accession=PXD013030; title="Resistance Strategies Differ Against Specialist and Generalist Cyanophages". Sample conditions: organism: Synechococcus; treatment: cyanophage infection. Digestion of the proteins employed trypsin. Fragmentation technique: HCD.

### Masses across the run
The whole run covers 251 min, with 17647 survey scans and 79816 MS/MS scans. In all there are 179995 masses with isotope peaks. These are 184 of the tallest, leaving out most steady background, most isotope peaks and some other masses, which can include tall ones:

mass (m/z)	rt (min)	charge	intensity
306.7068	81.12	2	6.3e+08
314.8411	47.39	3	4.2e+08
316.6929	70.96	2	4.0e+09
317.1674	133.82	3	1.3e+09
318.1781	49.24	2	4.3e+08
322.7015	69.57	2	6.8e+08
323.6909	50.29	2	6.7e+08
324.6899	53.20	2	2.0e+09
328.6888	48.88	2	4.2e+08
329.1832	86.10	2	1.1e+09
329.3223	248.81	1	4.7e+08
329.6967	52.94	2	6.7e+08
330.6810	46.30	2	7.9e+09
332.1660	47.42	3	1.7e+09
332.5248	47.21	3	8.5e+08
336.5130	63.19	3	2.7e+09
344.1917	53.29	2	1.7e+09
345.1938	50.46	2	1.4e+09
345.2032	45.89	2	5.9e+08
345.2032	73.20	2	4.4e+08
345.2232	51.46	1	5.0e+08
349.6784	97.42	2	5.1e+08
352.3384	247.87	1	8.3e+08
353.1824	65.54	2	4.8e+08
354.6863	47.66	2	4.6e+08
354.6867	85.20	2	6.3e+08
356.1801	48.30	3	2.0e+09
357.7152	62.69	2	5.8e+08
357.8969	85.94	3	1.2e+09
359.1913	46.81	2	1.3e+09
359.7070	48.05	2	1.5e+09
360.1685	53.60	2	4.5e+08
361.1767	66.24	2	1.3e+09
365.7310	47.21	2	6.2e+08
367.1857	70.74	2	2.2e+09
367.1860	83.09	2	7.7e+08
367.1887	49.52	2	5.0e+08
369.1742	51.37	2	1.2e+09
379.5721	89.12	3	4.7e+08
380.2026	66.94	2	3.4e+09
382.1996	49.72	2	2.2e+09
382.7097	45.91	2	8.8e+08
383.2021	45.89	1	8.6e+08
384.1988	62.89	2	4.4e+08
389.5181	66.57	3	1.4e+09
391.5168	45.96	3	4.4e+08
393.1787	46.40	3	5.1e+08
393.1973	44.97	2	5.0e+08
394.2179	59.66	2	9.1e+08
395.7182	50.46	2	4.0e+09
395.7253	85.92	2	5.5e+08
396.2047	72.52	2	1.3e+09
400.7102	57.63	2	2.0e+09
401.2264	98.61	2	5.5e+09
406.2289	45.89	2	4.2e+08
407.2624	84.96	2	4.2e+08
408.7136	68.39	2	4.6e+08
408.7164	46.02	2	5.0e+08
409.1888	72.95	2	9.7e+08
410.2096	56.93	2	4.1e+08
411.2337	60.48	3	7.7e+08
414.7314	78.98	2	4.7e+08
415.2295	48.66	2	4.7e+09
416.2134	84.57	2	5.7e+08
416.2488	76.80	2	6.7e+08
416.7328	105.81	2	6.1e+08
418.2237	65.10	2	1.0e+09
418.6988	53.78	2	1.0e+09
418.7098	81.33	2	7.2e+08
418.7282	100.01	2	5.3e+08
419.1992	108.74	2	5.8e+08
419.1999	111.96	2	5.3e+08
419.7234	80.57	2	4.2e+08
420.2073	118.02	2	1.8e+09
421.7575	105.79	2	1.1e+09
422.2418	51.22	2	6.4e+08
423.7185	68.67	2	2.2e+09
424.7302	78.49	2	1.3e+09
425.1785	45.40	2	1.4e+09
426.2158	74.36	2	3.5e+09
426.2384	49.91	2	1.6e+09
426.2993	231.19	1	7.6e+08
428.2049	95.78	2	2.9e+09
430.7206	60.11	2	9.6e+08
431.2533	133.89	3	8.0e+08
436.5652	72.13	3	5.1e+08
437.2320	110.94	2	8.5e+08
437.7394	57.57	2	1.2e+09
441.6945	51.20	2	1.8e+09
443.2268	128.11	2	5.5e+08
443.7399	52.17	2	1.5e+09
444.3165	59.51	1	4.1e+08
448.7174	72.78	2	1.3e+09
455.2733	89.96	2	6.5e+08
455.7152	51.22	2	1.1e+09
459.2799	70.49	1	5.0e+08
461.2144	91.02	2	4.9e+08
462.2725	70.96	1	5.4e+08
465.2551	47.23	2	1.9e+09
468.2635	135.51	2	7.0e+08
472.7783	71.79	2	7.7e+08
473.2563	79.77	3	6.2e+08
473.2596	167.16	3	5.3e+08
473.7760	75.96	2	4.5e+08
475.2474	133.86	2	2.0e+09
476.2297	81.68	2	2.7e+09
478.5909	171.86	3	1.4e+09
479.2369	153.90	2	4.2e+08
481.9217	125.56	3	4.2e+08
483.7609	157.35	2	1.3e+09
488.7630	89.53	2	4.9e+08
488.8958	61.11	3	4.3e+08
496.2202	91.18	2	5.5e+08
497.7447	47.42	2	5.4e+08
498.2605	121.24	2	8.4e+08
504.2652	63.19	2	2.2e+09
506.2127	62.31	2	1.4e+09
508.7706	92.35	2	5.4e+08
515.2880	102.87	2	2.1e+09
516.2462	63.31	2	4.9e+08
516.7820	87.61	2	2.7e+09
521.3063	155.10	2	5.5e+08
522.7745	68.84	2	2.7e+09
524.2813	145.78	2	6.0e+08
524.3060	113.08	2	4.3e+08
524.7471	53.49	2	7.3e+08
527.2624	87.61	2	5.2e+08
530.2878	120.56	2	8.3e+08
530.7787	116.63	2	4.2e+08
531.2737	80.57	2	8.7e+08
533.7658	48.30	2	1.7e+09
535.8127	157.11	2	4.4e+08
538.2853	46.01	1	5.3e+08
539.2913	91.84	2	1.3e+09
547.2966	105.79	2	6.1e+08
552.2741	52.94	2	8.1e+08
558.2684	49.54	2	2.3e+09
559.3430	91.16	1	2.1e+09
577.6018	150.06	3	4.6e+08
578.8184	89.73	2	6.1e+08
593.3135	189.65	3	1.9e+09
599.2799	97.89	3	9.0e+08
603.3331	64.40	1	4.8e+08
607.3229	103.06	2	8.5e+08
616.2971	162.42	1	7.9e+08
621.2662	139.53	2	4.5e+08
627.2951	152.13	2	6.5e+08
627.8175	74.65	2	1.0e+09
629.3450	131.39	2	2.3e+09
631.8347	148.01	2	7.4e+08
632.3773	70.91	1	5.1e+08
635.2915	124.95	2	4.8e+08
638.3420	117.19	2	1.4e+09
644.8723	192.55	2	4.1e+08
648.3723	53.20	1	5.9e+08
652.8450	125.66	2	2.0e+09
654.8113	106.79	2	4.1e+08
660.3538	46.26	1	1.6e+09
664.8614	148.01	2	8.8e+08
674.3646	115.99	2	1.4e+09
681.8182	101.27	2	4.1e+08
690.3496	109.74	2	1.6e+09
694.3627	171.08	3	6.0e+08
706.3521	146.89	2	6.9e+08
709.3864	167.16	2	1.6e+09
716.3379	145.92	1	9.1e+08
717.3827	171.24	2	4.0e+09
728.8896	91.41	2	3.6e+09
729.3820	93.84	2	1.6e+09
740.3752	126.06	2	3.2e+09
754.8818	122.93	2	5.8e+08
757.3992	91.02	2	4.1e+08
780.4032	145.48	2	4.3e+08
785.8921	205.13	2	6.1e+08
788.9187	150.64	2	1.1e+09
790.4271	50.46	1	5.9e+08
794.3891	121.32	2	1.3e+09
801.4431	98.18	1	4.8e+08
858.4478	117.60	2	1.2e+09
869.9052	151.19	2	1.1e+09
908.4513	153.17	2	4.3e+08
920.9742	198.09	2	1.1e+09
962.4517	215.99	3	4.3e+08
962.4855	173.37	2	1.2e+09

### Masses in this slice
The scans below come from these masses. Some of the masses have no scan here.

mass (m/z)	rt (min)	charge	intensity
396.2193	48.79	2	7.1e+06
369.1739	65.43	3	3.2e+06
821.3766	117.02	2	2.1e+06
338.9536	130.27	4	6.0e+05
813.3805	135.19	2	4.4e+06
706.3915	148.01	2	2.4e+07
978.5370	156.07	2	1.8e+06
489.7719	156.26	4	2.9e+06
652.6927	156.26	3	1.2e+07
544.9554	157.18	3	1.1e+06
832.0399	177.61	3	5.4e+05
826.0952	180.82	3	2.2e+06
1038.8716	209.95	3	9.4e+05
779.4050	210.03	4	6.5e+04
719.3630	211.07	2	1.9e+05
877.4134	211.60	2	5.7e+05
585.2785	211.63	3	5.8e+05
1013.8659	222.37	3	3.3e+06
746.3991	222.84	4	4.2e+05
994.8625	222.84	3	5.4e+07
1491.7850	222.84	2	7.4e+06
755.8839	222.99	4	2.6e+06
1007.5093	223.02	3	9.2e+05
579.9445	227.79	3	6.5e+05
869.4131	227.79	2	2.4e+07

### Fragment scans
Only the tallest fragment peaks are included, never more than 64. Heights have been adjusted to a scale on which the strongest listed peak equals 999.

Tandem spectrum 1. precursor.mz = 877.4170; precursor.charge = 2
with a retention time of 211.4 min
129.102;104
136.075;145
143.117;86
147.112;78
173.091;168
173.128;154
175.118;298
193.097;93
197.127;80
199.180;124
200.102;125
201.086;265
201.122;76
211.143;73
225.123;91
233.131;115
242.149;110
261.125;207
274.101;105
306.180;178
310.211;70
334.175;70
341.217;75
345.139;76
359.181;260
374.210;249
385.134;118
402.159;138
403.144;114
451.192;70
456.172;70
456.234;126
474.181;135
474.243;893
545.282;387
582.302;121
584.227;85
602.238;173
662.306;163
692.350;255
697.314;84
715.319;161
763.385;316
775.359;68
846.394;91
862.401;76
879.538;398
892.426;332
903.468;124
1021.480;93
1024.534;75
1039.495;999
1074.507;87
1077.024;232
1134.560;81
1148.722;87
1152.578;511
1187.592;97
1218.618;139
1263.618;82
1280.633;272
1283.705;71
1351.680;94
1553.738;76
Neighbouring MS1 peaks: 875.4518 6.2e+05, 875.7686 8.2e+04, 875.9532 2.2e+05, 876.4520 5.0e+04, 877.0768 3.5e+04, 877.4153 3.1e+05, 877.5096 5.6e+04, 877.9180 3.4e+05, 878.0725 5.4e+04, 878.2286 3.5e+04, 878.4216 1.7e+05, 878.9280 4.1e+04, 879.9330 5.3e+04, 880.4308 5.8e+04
Peptide: AESDAQIFEAFAPW(ox)R (0.75)
Peak labels: y1 175.12 | y3 474.24 | y4 545.28 | y5 692.35 | y6 763.39 | y7 892.43 | y8 1039.50 | y9 1152.58 | y10 1280.63 | y11 1351.68 | y13 1553.74 | b2 201.09 | b4 403.14 | b5 474.18 | b6 602.24 | b7 715.32 | y2-H2O 359.18 | y3-H2O 456.23 | y8-H2O 1021.48 | y9-H2O 1134.56 | y10-NH3 1263.62 | b4-H2O 385.13 | b5-H2O 456.17 | b6-H2O 584.23 | b7-H2O 697.31 | a2 173.09 | int AQ 200.10 | int QI 242.15 | int SDA 274.10 | int SDAQ 402.16

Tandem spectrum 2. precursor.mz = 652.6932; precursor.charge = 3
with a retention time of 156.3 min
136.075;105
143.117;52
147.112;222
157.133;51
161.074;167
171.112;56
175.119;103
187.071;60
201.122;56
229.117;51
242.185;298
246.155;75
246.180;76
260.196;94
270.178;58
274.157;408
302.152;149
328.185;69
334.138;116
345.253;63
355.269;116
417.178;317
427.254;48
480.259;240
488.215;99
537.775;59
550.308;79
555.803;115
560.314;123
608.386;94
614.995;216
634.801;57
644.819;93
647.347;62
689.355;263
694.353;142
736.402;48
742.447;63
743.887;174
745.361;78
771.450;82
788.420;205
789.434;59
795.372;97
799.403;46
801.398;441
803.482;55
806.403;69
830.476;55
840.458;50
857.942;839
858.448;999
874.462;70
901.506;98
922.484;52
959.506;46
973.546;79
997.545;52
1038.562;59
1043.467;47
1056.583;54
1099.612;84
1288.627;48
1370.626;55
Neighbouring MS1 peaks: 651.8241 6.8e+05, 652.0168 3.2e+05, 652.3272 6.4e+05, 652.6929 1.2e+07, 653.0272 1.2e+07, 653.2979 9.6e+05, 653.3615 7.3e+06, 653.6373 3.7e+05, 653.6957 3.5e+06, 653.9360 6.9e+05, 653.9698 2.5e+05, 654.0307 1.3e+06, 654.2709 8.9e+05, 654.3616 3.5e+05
Peptide: LKIDVVVDDERVDDVVK (0.99)
Peak labels: y1 147.11 | y2 246.18 | y7 830.48 | y8 959.51 | y8++ 480.26 | y9++ 537.78 | y11 1288.63 | y11++ 644.82 | y12++ 694.35 | y13++ 743.89 | y14++ 801.40 | y15++ 857.94 | y16+++ 615.00 | b2 242.19 | b3 355.27 | b9 997.55 | b14++ 806.40 | int IDV 328.19 | int IDVV 427.25 | y15++ iso1 858.45

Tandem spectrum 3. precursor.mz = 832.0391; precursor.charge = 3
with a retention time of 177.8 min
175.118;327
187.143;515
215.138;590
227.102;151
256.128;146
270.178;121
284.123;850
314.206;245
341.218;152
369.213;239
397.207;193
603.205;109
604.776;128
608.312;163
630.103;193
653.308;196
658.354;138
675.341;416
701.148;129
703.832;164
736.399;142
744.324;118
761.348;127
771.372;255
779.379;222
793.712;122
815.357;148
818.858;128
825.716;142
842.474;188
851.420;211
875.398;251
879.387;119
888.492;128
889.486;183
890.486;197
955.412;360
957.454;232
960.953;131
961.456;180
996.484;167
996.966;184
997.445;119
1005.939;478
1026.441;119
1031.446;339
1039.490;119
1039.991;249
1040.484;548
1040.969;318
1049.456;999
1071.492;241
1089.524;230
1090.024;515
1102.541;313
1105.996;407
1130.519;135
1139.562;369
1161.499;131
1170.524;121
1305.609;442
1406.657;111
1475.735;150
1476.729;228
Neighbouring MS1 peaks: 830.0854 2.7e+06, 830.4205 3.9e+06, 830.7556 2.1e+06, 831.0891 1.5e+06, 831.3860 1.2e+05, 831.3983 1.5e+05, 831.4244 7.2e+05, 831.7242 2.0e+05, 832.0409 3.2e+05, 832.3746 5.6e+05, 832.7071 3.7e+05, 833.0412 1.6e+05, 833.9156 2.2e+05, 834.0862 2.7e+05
Peptide: GPELSTC(cam)LDDTPHNWYFSQAR (0.99)
Peak labels: y1 175.12 | y5 608.31 | y6 771.37 | y7 957.45 | y8 1071.49 | y9++ 604.78 | y10 1305.61 | y10++ 653.31 | y11 1406.66 | y11++ 703.83 | y12++ 761.35 | y13++ 818.86 | y14++ 875.40 | y15++ 955.41 | y16++ 1005.94 | y17++ 1049.46 | y18++ 1106.00 | y19++ 1170.52 | b3 284.12 | b4 397.21 | a3 256.13 | a4 369.21 | int PE 227.10

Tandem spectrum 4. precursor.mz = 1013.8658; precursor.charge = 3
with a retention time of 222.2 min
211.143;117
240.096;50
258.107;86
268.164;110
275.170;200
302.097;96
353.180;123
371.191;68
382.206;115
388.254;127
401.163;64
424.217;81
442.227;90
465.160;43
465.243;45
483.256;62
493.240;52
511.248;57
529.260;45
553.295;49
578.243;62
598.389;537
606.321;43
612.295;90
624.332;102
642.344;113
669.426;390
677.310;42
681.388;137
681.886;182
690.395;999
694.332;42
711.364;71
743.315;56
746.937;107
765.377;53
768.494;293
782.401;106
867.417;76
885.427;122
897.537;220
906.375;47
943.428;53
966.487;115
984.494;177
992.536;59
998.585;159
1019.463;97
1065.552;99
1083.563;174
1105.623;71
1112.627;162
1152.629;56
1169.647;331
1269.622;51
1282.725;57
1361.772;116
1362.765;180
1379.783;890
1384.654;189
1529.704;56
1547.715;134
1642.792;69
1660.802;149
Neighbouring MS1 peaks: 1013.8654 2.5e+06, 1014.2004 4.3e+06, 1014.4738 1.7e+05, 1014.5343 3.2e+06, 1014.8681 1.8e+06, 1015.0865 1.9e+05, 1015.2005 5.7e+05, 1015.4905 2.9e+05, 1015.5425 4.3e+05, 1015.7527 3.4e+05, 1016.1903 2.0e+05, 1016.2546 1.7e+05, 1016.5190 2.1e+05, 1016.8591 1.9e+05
Peptide: unassigned

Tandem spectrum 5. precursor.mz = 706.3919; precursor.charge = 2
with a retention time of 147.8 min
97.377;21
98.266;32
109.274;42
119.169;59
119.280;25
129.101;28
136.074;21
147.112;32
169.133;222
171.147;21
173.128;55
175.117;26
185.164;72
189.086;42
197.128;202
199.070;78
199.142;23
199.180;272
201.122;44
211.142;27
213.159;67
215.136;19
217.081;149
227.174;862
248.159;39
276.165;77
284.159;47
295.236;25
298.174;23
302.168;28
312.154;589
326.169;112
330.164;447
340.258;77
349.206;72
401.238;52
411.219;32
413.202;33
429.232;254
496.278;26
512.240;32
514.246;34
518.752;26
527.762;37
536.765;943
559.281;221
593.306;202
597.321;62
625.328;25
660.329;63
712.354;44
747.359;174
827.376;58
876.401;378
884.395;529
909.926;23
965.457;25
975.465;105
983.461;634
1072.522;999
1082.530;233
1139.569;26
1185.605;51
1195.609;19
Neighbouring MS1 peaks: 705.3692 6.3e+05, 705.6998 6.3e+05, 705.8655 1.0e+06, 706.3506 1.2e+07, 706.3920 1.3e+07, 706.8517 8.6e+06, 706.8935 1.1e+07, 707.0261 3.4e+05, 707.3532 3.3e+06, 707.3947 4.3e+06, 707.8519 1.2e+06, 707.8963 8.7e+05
Peptide: LLIPVESTPGETR (0.99)
Peak labels: y1 175.12 | y2 276.17 | y5 559.28 | y6 660.33 | y7 747.36 | y8 876.40 | y9 975.47 | y10 1072.52 | y10++ 536.77 | y11 1185.61 | y11++ 593.31 | b2 227.17 | b3 340.26 | y10-H2O++ 527.76 | a2 199.18 | int PV-CO 169.13 | int ST 189.09 | int PV 197.13 | int IP 211.14 | int PVE 326.17 | int PVES 413.20 | int PVEST 514.25
Looks chimeric with: DTLVVGDDTFTTK (2+, m/z 706.35): y1 147.11 | b2 217.08 | y2 248.16 | b3 330.16 | y3 349.21 | b4 429.23 | y4 496.28 | y5 597.32 | y7 827.38 | y8 884.40 | y9 983.46 | y10 1082.53 | y11 1195.61

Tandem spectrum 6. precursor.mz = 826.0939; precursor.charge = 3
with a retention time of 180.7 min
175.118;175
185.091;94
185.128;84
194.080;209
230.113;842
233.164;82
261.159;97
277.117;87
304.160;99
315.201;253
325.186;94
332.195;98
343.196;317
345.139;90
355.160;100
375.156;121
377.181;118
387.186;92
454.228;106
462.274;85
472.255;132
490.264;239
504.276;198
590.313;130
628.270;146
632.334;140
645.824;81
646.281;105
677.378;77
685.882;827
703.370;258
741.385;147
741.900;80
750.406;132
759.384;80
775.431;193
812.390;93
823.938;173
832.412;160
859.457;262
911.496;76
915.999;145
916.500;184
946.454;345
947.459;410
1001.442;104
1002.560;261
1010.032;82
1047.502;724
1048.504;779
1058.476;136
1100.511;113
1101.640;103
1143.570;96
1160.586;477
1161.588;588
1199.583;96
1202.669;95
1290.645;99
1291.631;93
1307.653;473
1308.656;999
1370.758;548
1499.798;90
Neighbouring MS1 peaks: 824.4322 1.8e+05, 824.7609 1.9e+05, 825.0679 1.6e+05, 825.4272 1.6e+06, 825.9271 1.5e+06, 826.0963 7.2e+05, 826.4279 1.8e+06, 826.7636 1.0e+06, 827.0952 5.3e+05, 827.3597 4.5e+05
Peptide: LGTDAGMLAFEPATVNIK(cam)AGDTVK (0.90)
Peak labels: y6 590.31 | y7 775.43 | y9 1002.56 | y11 1202.67 | y13 1370.76 | y13++ 685.88 | y14 1499.80 | y14++ 750.41 | y15++ 823.94 | y16++ 859.46 | y17++ 916.00 | y19++ 1010.03 | b4 387.19 | b7 646.28 | y13-NH3++ 677.38 | y14-NH3++ 741.90 | b7-H2O 628.27 | b9-H2O 812.39 | int LAF 332.20 | int GTDA 345.14 | y17++ iso1 916.50

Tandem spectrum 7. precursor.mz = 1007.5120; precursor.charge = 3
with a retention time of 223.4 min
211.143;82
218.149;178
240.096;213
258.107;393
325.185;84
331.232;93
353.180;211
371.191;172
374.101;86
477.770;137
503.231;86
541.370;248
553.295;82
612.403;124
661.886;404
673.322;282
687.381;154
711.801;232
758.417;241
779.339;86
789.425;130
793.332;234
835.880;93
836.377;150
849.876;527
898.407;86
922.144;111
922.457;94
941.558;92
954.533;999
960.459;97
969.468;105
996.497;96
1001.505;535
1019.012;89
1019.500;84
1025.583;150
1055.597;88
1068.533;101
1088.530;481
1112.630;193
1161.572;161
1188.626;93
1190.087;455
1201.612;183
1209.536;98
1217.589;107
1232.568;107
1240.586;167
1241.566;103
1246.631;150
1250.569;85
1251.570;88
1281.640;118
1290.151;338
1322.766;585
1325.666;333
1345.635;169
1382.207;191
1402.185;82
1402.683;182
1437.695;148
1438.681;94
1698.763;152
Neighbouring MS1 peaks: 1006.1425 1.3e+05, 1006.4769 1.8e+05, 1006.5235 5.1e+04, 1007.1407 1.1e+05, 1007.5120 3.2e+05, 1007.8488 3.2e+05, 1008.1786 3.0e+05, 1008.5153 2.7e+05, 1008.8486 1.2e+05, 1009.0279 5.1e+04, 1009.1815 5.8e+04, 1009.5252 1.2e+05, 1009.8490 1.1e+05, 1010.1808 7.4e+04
Peptide: EQLASLGGEVVGEDYLPLGNTEVAPIIAK, carrying a calcium ion in place of two protons (+37.947 Da) at an undetermined site (0.90)
Peak labels: y2 218.15 | y3 331.23 | y5 541.37 | y6 612.40 | y9 941.56 | y10 1055.60 | y11 1112.63 | y13 1322.77 | y13++ 661.89 | y18++ 969.47 | y19++ 1019.01 | y22++ 1161.57 | y23++ 1190.09 | y24++ 1246.63 | y25++ 1290.15 | y26++ 1325.67 | y27++ 1382.21 | b2 258.11 | b3 371.19 | b16 1698.76 | y25-NH3++ 1281.64 | b2-H2O 240.10 | b3-H2O 353.18 | parent-H2O+++ 1001.51 | int LP 211.14

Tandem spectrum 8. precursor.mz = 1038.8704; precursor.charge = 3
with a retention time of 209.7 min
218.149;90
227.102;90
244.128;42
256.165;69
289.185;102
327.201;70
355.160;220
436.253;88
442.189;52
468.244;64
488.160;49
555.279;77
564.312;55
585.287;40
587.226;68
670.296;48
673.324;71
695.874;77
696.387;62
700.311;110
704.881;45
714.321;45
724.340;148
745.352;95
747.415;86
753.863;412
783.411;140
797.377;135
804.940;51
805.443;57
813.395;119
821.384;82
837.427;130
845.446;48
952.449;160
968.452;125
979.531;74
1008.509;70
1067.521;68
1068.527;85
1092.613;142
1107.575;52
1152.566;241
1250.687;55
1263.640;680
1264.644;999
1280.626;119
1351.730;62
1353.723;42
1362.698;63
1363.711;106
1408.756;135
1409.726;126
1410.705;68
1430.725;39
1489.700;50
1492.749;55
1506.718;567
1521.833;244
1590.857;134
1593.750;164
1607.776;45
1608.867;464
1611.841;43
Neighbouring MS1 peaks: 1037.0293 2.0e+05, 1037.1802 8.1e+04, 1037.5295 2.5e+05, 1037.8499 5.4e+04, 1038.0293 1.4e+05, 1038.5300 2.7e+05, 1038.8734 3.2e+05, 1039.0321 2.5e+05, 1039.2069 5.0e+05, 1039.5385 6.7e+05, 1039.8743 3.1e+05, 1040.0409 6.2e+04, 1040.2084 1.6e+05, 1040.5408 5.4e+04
Peptide: AAIAYGVHPVIGTTGLSPEQLSDLC(cam)QFAAK (0.99)
Peak labels: y2 218.15 | y3 289.19 | y4 436.25 | y5 564.31 | y6 724.34 | y7 837.43 | y8 952.45 | y10 1152.57 | y11 1280.63 | y13 1506.72 | y13++ 753.86 | y14 1593.75 | y14++ 797.38 | y20++ 1068.53 | b3 256.17 | b4 327.20 | b8 783.41 | b10 979.53 | b11 1092.61 | b13 1250.69 | b14 1351.73 | b15 1408.76 | b15++ 704.88 | b16 1521.83 | b17 1608.87 | b17++ 804.94 | y13-NH3 1489.70 | y13-NH3++ 745.35 | b15-H2O++ 695.87 | b17-H2O 1590.86 | int PE 227.10 | int PEQ 355.16 | int SPEQ 442.19 | int PEQL 468.24 | int PEQLSD 670.30 | b17++ iso1 805.44

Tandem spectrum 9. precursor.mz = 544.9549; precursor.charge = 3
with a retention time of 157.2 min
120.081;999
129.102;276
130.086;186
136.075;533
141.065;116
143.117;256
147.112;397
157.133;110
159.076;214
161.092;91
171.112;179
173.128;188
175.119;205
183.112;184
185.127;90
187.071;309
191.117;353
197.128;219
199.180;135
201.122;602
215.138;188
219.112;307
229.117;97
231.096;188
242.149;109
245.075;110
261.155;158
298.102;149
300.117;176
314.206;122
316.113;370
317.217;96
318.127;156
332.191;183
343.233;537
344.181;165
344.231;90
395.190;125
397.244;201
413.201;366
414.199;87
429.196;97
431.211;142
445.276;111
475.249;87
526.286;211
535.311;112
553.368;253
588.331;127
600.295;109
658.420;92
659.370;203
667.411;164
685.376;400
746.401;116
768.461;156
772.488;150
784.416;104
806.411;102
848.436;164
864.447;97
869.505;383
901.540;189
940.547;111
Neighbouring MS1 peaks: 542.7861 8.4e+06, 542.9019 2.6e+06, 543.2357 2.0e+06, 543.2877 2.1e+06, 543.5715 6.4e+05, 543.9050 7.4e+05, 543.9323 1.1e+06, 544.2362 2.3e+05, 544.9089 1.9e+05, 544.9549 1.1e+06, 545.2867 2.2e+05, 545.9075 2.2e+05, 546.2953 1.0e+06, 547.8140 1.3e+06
Peptide: SSKPAELAYGGPLWR via the M+1 peak (0.65)
Peak labels: y1 175.12 | y6 685.38 | y7 848.44 | b6 600.30 | b8 784.42 | imm(Y) 136.08

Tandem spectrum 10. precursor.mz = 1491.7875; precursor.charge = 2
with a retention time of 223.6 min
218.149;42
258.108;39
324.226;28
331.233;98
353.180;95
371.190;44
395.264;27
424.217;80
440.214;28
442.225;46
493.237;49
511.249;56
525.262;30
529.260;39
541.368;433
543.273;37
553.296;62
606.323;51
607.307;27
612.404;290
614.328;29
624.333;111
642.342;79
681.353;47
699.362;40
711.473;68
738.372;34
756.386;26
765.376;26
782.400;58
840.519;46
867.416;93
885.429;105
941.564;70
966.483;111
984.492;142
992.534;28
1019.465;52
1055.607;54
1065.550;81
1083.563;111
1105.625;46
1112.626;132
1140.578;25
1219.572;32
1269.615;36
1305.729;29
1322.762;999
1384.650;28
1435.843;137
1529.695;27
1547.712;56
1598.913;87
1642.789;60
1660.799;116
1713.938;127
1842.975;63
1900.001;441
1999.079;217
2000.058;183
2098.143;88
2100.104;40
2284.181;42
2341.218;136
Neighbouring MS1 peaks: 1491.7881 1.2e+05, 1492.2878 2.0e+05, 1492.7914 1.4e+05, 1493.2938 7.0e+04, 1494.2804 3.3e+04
Relative to scan 7, this peptide measures about 37.95 Da lighter. Shared peaks include scan 7's y2, y3, y5, y6, y9, y10, y11 and y13. Shifted by that mass: that scan's b16 to 1660.80.
Peptide: EQLASLGGEVVGEDYLPLGNTEVAPIIAK (0.99)
Peak labels: y2 218.15 | y3 331.23 | y5 541.37 | y6 612.40 | y7 711.47 | y8 840.52 | y9 941.56 | y10 1055.61 | y11 1112.63 | y13 1322.76 | y14 1435.84 | y15 1598.91 | y16 1713.94 | y17 1842.98 | y18 1900.00 | y19 1999.08 | y20 2098.14 | y22 2284.18 | y23 2341.22 | b2 258.11 | b3 371.19 | b4 442.23 | b5 529.26 | b6 642.34 | b7 699.36 | b8 756.39 | b9 885.43 | b10 984.49 | b11 1083.56 | b12 1140.58 | b13 1269.62 | b14 1384.65 | b15 1547.71 | b16 1660.80 | y13-NH3 1305.73 | b3-H2O 353.18 | b4-H2O 424.22 | b5-H2O 511.25 | b6-H2O 624.33 | b7-H2O 681.35 | b8-H2O 738.37 | b9-H2O 867.42 | b10-H2O 966.48 | b11-H2O 1065.55 | b15-H2O 1529.70 | b16-H2O 1642.79 | int LPL 324.23 | int APII 395.26

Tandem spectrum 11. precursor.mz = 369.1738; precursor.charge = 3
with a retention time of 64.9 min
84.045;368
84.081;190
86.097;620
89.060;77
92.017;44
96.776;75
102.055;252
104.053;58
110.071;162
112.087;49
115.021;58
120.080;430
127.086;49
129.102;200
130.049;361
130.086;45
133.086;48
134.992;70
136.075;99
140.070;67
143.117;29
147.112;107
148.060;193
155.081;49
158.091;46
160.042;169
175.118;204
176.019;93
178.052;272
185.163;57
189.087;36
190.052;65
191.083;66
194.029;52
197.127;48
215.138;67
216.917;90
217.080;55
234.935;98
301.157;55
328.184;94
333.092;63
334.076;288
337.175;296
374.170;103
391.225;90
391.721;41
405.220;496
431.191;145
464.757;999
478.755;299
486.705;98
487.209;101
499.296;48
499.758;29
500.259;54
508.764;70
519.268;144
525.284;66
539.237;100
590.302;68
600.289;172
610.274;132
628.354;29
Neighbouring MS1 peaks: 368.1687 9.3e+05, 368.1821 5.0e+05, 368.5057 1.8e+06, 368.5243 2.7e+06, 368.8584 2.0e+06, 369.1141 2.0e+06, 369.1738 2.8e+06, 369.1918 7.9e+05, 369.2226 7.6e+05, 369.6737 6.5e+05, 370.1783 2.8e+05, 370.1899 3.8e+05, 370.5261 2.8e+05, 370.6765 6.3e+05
Peptide: LEGGHAC(cam)GFR via the M+2 peak (0.85)
Peak labels: y1 175.12 | y4 539.24 | y5 610.27 | y6++ 374.17 | y8++ 431.19 | y1-NH3 158.09 | y9-H2O++ 486.71 | a2 215.14 | imm(E-H2O) 84.05 | imm(L/I) 86.10 | imm(E) 102.06 | imm(H) 110.07 | imm(R-NH3) 112.09 | imm(F) 120.08 | y9-H2O++ iso1 487.21

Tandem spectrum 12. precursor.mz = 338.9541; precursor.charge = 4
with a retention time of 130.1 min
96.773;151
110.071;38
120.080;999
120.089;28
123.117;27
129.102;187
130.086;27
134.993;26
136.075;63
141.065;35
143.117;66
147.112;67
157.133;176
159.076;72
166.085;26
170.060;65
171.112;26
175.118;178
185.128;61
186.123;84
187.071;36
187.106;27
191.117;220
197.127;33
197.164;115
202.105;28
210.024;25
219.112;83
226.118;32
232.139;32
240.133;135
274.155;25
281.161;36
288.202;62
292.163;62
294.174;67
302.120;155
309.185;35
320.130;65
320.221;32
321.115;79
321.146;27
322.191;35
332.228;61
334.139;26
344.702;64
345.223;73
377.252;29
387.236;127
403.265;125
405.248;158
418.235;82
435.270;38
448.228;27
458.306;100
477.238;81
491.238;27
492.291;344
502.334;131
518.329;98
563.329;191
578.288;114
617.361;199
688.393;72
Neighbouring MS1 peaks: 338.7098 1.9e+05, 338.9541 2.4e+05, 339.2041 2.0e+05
Peptide: KYLLFADVAK(cam)K (0.85)
Peak labels: y1 147.11 | y2 332.23 | y3 403.27 | y4 502.33 | y5 617.36 | y5++ 309.19 | y6 688.39 | y6++ 344.70 | y7++ 418.24 | b2 292.16 | b3 405.25 | b4 518.33 | y1-H2O 129.10 | y1-NH3 130.09 | b2-H2O 274.16 | b3-H2O 387.24 | a3 377.25 | int VA-CO 143.12 | int AD-CO 159.08 | int VA 171.11 | int AD 187.07 | int FA-CO 191.12 | int FA 219.11 | int FAD 334.14 | imm(F) 120.08 | imm(Y) 136.08

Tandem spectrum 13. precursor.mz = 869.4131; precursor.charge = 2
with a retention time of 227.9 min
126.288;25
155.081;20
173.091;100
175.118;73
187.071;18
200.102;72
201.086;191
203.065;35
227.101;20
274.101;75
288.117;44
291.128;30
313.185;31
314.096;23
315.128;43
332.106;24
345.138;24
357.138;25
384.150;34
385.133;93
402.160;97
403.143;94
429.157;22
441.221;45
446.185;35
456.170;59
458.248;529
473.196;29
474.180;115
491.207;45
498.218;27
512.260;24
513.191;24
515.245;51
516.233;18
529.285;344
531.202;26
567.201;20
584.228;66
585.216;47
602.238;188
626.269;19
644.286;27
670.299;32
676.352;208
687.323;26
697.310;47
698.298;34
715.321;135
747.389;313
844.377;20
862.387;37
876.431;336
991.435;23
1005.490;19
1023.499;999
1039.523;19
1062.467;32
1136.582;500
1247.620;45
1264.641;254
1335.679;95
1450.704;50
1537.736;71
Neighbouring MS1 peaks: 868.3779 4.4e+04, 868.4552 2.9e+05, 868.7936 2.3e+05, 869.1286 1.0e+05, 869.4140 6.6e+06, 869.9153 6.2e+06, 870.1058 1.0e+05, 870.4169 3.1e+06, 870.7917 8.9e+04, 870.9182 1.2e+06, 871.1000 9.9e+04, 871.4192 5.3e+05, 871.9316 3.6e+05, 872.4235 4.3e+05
Peptide: AESDAQIFEAFAPWR (0.99)
Peak labels: y1 175.12 | y3 458.25 | y4 529.29 | y5 676.35 | y6 747.39 | y7 876.43 | y8 1023.50 | y9 1136.58 | y10 1264.64 | y11 1335.68 | y12 1450.70 | y13 1537.74 | b2 201.09 | b3 288.12 | b4 403.14 | b5 474.18 | b6 602.24 | b7 715.32 | b8 862.39 | b9 991.44 | b10 1062.47 | y3-NH3 441.22 | y8-H2O 1005.49 | y10-NH3 1247.62 | b4-H2O 385.13 | b5-H2O 456.17 | b6-H2O 584.23 | b6-NH3 585.22 | b7-H2O 697.31 | b7-NH3 698.30 | b8-H2O 844.38 | a2 173.09 | a5 446.19 | a7 687.32 | int DA 187.07 | int AQ 200.10 | int SD 203.07 | int SDA 274.10 | int AQI 313.19 | int ESD-H2O 314.10 | int DAQ 315.13 | int ESD 332.11 | int SDAQ 402.16

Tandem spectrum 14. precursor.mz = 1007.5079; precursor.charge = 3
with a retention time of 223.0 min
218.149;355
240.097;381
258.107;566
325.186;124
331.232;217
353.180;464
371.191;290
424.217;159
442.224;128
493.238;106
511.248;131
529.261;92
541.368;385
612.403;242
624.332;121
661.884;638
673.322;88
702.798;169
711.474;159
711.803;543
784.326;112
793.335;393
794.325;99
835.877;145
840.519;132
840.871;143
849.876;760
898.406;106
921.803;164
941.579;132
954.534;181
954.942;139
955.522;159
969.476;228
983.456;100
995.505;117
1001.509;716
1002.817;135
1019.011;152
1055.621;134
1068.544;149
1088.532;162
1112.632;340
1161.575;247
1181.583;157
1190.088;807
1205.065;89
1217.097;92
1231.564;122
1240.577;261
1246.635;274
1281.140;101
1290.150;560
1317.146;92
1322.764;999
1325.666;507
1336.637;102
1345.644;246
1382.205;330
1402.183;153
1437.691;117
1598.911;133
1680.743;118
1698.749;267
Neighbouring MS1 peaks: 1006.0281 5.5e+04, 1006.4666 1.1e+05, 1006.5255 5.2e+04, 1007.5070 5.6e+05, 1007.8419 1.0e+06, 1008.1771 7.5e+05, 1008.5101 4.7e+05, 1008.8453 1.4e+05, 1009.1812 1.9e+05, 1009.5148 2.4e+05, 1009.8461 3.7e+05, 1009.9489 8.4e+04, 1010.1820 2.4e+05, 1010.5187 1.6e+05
The same precursor as scan 7 and at about the same time. A modification may sit on another residue here, which would move the fragments between the two sites. The peaks in common include scan 7's y18++, y19++, y22++, y23++, y24++, y25++, y26++ and y27++.
Peptide: EQLASLGGEVVGEDYLPLGNTEVAPIIAK plus a calcium ion in place of two protons (+37.947 Da), site not determined (0.90)
Peak labels: y2 218.15 | y3 331.23 | y5 541.37 | y6 612.40 | y7 711.47 | y8 840.52 | y11 1112.63 | y13 1322.76 | y13++ 661.88 | y15 1598.91 | y18++ 969.48 | y19++ 1019.01 | y20++ 1068.54 | y22++ 1161.58 | y23++ 1190.09 | y24++ 1246.64 | y25++ 1290.15 | y26++ 1325.67 | y27++ 1382.21 | y27+++ 921.80 | b2 258.11 | b3 371.19 | b4 442.22 | b5 529.26 | b16 1698.75 | y23-NH3++ 1181.58 | y25-H2O++ 1281.14 | y26-NH3++ 1317.15 | b2-H2O 240.10 | b3-H2O 353.18 | b4-H2O 424.22 | b5-H2O 511.25 | b6-H2O 624.33 | b16-H2O 1680.74 | parent-H2O+++ 1001.51

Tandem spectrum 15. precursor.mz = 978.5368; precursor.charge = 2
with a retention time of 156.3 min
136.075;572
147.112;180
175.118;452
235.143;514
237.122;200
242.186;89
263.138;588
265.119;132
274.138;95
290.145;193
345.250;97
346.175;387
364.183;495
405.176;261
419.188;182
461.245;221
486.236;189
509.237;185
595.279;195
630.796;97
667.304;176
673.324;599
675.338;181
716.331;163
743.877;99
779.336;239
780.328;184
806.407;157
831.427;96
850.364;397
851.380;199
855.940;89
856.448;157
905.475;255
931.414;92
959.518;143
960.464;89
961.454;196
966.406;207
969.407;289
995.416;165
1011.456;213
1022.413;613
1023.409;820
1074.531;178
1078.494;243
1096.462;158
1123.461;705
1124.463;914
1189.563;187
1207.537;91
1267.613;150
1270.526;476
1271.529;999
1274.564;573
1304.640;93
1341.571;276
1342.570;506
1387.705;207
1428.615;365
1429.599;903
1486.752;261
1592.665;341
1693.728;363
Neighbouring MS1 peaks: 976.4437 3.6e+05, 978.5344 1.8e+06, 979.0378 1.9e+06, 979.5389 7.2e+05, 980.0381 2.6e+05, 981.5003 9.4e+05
The same neutral mass as scan 2, at another charge and at about the same time. Recurring here: that scan's b2, b14++, y1, y8 and y13++.
Peptide: LKIDVVVDDERVDDVVK (0.90)
Peak labels: y1 147.11 | y3 345.25 | y8 959.52 | y9 1074.53 | y10 1189.56 | y10++ 595.28 | y12 1387.71 | y13 1486.75 | y13++ 743.88 | b2 242.19 | b14++ 806.41 | b15++ 855.94 | b16++ 905.48 | b15++ iso1 856.45

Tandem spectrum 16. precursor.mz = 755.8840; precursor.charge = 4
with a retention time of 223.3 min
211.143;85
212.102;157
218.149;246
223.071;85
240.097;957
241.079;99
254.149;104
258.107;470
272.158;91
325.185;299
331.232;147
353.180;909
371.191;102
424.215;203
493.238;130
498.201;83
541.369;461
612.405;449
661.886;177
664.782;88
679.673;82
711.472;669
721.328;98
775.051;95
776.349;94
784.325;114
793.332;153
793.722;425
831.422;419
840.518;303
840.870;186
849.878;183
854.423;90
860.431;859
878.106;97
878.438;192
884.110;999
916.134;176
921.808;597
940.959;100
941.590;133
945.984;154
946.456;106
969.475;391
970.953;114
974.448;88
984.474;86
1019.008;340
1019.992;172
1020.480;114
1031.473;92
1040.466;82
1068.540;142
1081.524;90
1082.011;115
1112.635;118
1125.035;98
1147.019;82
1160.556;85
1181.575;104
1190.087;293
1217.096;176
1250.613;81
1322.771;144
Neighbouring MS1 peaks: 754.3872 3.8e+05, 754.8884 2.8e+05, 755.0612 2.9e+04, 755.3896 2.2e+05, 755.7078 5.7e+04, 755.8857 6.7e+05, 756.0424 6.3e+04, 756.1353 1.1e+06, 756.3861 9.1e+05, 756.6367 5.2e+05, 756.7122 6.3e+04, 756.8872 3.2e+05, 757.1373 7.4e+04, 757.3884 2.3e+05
Compared with scan 10, the neutral mass is about 37.95 Da heavier. Recurring here: that scan's y2, y3, y5, y6, y7, y8, y11 and y13.
Peptide: EQLASLGGEVVGEDYLPLGNTEVAPIIAK with a potassium ion in place of a proton (+37.956 Da) (unlocalised) (0.90)
Peak labels: y2 218.15 | y3 331.23 | y5 541.37 | y6 612.41 | y7 711.47 | y8 840.52 | y11 1112.64 | y13 1322.77 | y13++ 661.89 | y17++ 940.96 | y18++ 969.48 | y19++ 1019.01 | y20++ 1068.54 | y23++ 1190.09 | b2 258.11 | b3 371.19 | y23-NH3++ 1181.58 | b2-H2O 240.10 | b2-NH3 241.08 | b3-H2O 353.18 | b4-H2O 424.22 | int LP 211.14 | int LAS-H2O 254.15 | int LAS 272.16

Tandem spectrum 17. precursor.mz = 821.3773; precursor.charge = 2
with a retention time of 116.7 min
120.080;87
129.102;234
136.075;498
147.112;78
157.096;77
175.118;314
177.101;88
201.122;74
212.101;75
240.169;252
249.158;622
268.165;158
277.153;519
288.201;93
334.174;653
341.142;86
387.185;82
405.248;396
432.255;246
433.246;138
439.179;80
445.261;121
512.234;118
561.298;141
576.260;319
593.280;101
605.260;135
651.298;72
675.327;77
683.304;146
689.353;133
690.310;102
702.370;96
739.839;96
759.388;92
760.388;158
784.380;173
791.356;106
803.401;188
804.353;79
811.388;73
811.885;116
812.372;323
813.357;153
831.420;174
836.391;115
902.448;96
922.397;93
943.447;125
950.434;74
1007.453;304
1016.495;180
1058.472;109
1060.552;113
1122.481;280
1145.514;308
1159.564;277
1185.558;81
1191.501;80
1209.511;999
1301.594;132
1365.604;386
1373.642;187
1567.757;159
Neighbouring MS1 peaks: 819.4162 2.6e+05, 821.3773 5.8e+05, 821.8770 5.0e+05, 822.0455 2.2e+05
Peptide: YLGVSDGNM(ox)QEGSLR (0.99)
Peak labels: y1 175.12 | y2 288.20 | y4 432.26 | y5 561.30 | y6 689.35 | y7 836.39 | y8 950.43 | y9 1007.45 | y10 1122.48 | y11 1209.51 | y11++ 605.26 | y13 1365.60 | y13++ 683.30 | y14++ 739.84 | b2 277.15 | b3 334.17 | b4 433.25 | y11-CH4SO 1145.51 | y11-H2O 1191.50 | a2 249.16 | a4 405.25 | parent-H2O++ 812.37 | int GV-CO 129.10 | int GV 157.10 | int SL 201.12 | int EGSL 387.19 | imm(Y) 136.08

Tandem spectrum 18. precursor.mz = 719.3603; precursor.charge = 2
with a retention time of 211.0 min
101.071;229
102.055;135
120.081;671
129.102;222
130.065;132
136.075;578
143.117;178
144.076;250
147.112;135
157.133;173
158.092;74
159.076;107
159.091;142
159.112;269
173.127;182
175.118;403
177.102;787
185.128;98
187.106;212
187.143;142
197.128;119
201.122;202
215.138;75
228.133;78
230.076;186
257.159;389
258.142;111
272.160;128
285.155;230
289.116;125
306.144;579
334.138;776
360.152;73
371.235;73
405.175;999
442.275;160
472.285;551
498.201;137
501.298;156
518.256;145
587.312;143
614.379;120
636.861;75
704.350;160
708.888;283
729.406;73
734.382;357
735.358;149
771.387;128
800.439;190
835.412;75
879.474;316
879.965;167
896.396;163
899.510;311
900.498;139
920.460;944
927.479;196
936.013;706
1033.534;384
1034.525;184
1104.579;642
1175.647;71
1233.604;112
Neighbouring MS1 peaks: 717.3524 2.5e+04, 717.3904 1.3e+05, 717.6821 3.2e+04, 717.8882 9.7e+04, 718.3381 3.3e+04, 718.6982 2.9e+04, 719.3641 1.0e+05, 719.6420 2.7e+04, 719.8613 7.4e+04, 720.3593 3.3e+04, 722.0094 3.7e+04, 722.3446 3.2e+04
Peptide: (cam)-FEAIWFDTPVR (0.85)
Peak labels: y1 175.12 | y3 371.24 | y4 472.29 | y5 587.31 | y6 734.38 | y7 920.46 | y8 1033.53 | y9 1104.58 | y10 1233.60 | b2 334.14 | b3 405.18 | b4 518.26 | y1-NH3 158.09 | y2-NH3 257.16 | y5-H2O++ 285.16 | a1 177.10 | a2 306.14 | int AI-CO 157.13 | int AI 185.13 | int PV 197.13 | imm(E) 102.06 | imm(F) 120.08 | imm(W) 159.09

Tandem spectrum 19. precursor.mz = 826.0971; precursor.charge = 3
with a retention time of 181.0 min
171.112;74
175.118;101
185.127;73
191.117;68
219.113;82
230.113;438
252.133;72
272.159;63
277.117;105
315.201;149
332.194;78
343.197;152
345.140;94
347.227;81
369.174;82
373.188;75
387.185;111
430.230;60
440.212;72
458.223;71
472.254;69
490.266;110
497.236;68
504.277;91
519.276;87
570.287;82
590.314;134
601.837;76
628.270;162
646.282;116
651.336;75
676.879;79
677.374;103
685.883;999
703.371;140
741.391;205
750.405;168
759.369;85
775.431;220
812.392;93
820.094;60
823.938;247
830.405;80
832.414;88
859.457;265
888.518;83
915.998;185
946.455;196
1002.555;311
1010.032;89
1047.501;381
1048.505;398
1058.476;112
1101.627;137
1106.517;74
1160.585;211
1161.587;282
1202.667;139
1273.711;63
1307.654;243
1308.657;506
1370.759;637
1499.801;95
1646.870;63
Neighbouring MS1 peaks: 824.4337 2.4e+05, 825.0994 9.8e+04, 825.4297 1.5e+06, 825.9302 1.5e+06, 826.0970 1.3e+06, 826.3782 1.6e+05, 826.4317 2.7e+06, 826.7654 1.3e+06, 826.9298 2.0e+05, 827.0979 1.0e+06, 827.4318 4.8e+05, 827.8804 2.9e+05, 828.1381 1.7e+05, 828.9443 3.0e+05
The same precursor as scan 6 and at about the same time. The peaks in common include scan 6's y13, y13++, y14, y14++, y15++, y16++, y17++ and y19++.
Peptide: LGTDAGMLAFEPATVNIK(cam)AGDTVK (0.90)
Peak labels: y3 347.23 | y5 519.28 | y6 590.31 | y7 775.43 | y8 888.52 | y9 1002.56 | y10 1101.63 | y11 1202.67 | y11++ 601.84 | y12 1273.71 | y13 1370.76 | y13++ 685.88 | y14 1499.80 | y14++ 750.41 | y15 1646.87 | y15++ 823.94 | y16++ 859.46 | y17++ 916.00 | y19++ 1010.03 | b2 171.11 | b3 272.16 | b4 387.19 | b5 458.22 | b7 646.28 | b8 759.37 | b9 830.41 | b11 1106.52 | y13-H2O++ 676.88 | y13-NH3++ 677.37 | b4-H2O 369.17 | b5-H2O 440.21 | b6-H2O 497.24 | b7-H2O 628.27 | b9-H2O 812.39 | a5 430.23 | parent-H2O+++ 820.09 | int LA 185.13 | int AF-CO 191.12 | int AF 219.11 | int FE 277.12 | int LAF 332.19 | int GTDA 345.14 | int AGML 373.19

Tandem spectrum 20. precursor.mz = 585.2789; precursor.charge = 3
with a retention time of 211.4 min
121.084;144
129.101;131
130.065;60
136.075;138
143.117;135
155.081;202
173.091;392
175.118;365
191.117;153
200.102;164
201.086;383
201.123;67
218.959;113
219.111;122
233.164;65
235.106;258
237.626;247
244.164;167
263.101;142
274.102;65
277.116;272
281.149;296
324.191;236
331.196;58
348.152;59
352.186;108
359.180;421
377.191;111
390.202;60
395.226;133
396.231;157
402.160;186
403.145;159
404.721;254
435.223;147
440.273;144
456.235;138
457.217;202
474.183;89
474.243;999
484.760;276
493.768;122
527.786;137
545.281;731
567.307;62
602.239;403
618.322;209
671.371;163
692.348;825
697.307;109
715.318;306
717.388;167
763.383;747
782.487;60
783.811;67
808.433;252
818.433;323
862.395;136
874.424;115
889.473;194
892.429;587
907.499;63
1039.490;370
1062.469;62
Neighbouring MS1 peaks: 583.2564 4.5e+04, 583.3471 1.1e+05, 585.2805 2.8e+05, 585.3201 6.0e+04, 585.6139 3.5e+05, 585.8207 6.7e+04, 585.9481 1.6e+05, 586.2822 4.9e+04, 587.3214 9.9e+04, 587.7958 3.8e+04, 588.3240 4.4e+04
Against scan 13, the neutral mass is about 16.00 Da heavier. Shared peaks include that scan's b2, b4, b5, b6, b7, b8, b10 and y1. Moved by the same mass: that scan's y3 to 474.24, y4 to 545.28, y5 to 692.35, y6 to 763.38, y7 to 892.43.
Peptide: AESDAQIFEAFAPW(ox)R (0.75)
Peak labels: y1 175.12 | y2 377.19 | y3 474.24 | y3++ 237.63 | y4 545.28 | y5 692.35 | y6 763.38 | y7 892.43 | y8 1039.49 | b2 201.09 | b4 403.15 | b5 474.18 | b6 602.24 | b7 715.32 | b8 862.40 | b10 1062.47 | y2-H2O 359.18 | y3-H2O 456.24 | y3-NH3 457.22 | y7-H2O 874.42 | b7-H2O 697.31 | a2 173.09 | int AF-CO 191.12 | int AQ 200.10 | int AF 219.11 | int SDA 274.10 | int FE 277.12 | int FEA 348.15 | int IFE 390.20 | int SDAQ 402.16

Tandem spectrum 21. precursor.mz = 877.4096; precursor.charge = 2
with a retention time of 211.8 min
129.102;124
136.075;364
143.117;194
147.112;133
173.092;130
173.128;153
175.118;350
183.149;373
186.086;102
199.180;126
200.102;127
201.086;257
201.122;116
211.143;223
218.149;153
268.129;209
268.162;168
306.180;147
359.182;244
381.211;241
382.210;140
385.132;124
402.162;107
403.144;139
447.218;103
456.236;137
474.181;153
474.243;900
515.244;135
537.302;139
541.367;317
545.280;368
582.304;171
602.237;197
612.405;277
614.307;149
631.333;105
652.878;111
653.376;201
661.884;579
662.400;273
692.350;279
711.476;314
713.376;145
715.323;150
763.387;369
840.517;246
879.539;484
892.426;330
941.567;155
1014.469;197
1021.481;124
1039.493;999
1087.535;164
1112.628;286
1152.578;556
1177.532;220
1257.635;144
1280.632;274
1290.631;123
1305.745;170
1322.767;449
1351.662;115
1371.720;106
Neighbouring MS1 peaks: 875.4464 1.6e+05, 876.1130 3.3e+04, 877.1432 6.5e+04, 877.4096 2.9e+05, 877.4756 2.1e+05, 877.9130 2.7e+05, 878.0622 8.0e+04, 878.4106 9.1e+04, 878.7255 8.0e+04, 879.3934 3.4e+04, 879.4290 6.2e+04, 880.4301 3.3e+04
Relative to scan 13, this peptide measures about 15.99 Da heavier. Shared peaks include that scan's b2, b4, b5, b6, b7 and y1. Shifted by that mass: that scan's y3 to 474.24, y4 to 545.28, y5 to 692.35, y6 to 763.39, y7 to 892.43.
Peptide: AESDAQIFEAFAPW(ox)R (0.65); alternatively AESDAQIFEAFAP(ox)WR (0.05)
Same sequence; the site is what is uncertain.
Peak labels for the leading candidate: y1 175.12 | y3 474.24 | y4 545.28 | y5 692.35 | y6 763.39 | y7 892.43 | y8 1039.49 | y9 1152.58 | y10 1280.63 | y11 1351.66 | b2 201.09 | b4 403.14 | b5 474.18 | b6 602.24 | b7 715.32 | y2-H2O 359.18 | y3-H2O 456.24 | y8-H2O 1021.48 | b4-H2O 385.13 | a2 173.09 | int SDAQ 402.16

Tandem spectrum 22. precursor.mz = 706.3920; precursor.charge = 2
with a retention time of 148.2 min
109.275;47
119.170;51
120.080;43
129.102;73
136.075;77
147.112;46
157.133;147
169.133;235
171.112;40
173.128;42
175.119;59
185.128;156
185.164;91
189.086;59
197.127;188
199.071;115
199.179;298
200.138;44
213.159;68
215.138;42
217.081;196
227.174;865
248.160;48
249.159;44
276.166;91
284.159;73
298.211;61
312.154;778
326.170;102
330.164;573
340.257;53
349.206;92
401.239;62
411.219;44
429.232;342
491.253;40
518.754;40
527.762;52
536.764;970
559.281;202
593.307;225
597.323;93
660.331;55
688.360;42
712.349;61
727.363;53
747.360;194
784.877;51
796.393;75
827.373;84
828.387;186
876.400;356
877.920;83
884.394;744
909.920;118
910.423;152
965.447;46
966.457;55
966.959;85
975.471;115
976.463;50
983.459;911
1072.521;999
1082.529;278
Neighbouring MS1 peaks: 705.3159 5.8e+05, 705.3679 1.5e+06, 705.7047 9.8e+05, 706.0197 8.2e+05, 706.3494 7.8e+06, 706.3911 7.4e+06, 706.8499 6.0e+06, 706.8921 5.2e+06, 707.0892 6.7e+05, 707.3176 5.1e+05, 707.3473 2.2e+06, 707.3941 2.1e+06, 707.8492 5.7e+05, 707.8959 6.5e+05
Same precursor as scan 5 and at about the same time. The peaks in common include that scan's y5, y6, y7, y8, y9, y10, y10++ and y11++.
Peptide: LLIPVESTPGETR (0.99)
Peak labels: y1 175.12 | y2 276.17 | y5 559.28 | y6 660.33 | y7 747.36 | y8 876.40 | y9 975.47 | y10 1072.52 | y10++ 536.76 | y11++ 593.31 | b2 227.17 | b3 340.26 | y10-H2O++ 527.76 | a2 199.18 | int PVE 326.17
Looks chimeric with: DTLVVGDDTFTTK (2+, m/z 706.35): y1 147.11 | b2 217.08 | y2 248.16 | b3 330.16 | y3 349.21 | b4 429.23 | y5 597.32 | y6 712.35 | y7 827.37 | y8 884.39 | y9 983.46 | y10 1082.53

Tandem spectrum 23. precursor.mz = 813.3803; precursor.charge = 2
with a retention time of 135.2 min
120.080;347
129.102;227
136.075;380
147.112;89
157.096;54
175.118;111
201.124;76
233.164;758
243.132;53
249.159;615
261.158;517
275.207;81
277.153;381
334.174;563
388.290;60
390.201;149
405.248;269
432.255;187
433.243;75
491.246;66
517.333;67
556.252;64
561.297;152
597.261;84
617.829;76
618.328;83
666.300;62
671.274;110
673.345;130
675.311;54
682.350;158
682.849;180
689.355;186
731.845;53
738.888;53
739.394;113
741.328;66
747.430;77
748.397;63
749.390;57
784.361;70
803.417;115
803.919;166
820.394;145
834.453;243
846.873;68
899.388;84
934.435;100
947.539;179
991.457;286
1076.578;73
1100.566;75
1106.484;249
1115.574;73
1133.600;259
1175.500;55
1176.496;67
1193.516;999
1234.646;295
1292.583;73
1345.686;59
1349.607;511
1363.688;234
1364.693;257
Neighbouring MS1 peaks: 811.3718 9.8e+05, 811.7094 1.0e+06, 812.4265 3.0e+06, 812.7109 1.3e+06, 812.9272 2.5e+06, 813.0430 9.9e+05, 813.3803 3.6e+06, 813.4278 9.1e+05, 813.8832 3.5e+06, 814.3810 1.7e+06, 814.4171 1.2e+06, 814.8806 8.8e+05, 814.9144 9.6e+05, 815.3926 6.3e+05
Against scan 17, the neutral mass is about 15.99 Da lighter. The peaks in common include scan 17's b2, b3, b4, y1, y4, y5 and y6. Shifted by that mass: that scan's y7 to 820.39, y8 to 934.44, y9 to 991.46, y10 to 1106.48, y11 to 1193.52.
Peptide: YLGVSDGNMQEGSLR (0.99)
Peak labels: y1 175.12 | y4 432.26 | y5 561.30 | y6 689.36 | y7 820.39 | y8 934.44 | y9 991.46 | y10 1106.48 | y11 1193.52 | y11++ 597.26 | y12 1292.58 | y13 1349.61 | y13++ 675.31 | y14++ 731.85 | b2 277.15 | b3 334.17 | b4 433.24 | y11-H2O 1175.50 | y13-H2O++ 666.30 | b11-H2O 1176.50 | a2 249.16 | a4 405.25 | int GV-CO 129.10 | int GV 157.10 | int SL 201.12 | imm(Y) 136.08
Looks chimeric with: FLETGELSTEELKK (2+, m/z 812.43): y1 147.11 | b2 261.16 | y2 275.21 | y3 388.29 | b3 390.20 | b4 491.25 | y4 517.33 | y7 834.45 | y8 947.54 | y9 1076.58 | y10 1133.60 | y11 1234.65 | y12 1363.69

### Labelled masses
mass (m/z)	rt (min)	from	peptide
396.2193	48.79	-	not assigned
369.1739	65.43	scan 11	LEGGHAC(cam)GFR via the M+2 peak
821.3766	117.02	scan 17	YLGVSDGNM(ox)QEGSLR
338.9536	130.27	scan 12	KYLLFADVAK(cam)K
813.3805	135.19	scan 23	YLGVSDGNMQEGSLR
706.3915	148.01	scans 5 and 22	LLIPVESTPGETR
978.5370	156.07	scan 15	LKIDVVVDDERVDDVVK
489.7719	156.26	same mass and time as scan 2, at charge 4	LKIDVVVDDERVDDVVK
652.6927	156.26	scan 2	LKIDVVVDDERVDDVVK
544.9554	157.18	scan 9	SSKPAELAYGGPLWR via the M+1 peak (uncertain)
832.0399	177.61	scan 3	GPELSTC(cam)LDDTPHNWYFSQAR
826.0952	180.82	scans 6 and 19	LGTDAGMLAFEPATVNIK(cam)AGDTVK
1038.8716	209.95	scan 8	AAIAYGVHPVIGTTGLSPEQLSDLC(cam)QFAAK
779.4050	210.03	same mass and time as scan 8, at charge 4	AAIAYGVHPVIGTTGLSPEQLSDLC(cam)QFAAK
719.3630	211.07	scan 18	(cam)-FEAIWFDTPVR
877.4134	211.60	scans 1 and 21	AESDAQIFEAFAPW(ox)R (uncertain)
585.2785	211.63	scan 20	AESDAQIFEAFAPW(ox)R (uncertain)
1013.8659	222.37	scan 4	not assigned
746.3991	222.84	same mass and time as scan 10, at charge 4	EQLASLGGEVVGEDYLPLGNTEVAPIIAK
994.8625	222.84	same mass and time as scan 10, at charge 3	EQLASLGGEVVGEDYLPLGNTEVAPIIAK
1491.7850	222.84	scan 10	EQLASLGGEVVGEDYLPLGNTEVAPIIAK
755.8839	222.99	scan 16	EQLASLGGEVVGEDYLPLGNTEVAPIIAK with a potassium ion in place of a proton (+37.956 Da) (unlocalised)
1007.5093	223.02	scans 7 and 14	EQLASLGGEVVGEDYLPLGNTEVAPIIAK with a calcium ion in place of two protons (+37.947 Da) (unlocalised)
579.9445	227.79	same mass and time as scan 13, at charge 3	AESDAQIFEAFAPWR
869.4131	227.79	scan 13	AESDAQIFEAFAPWR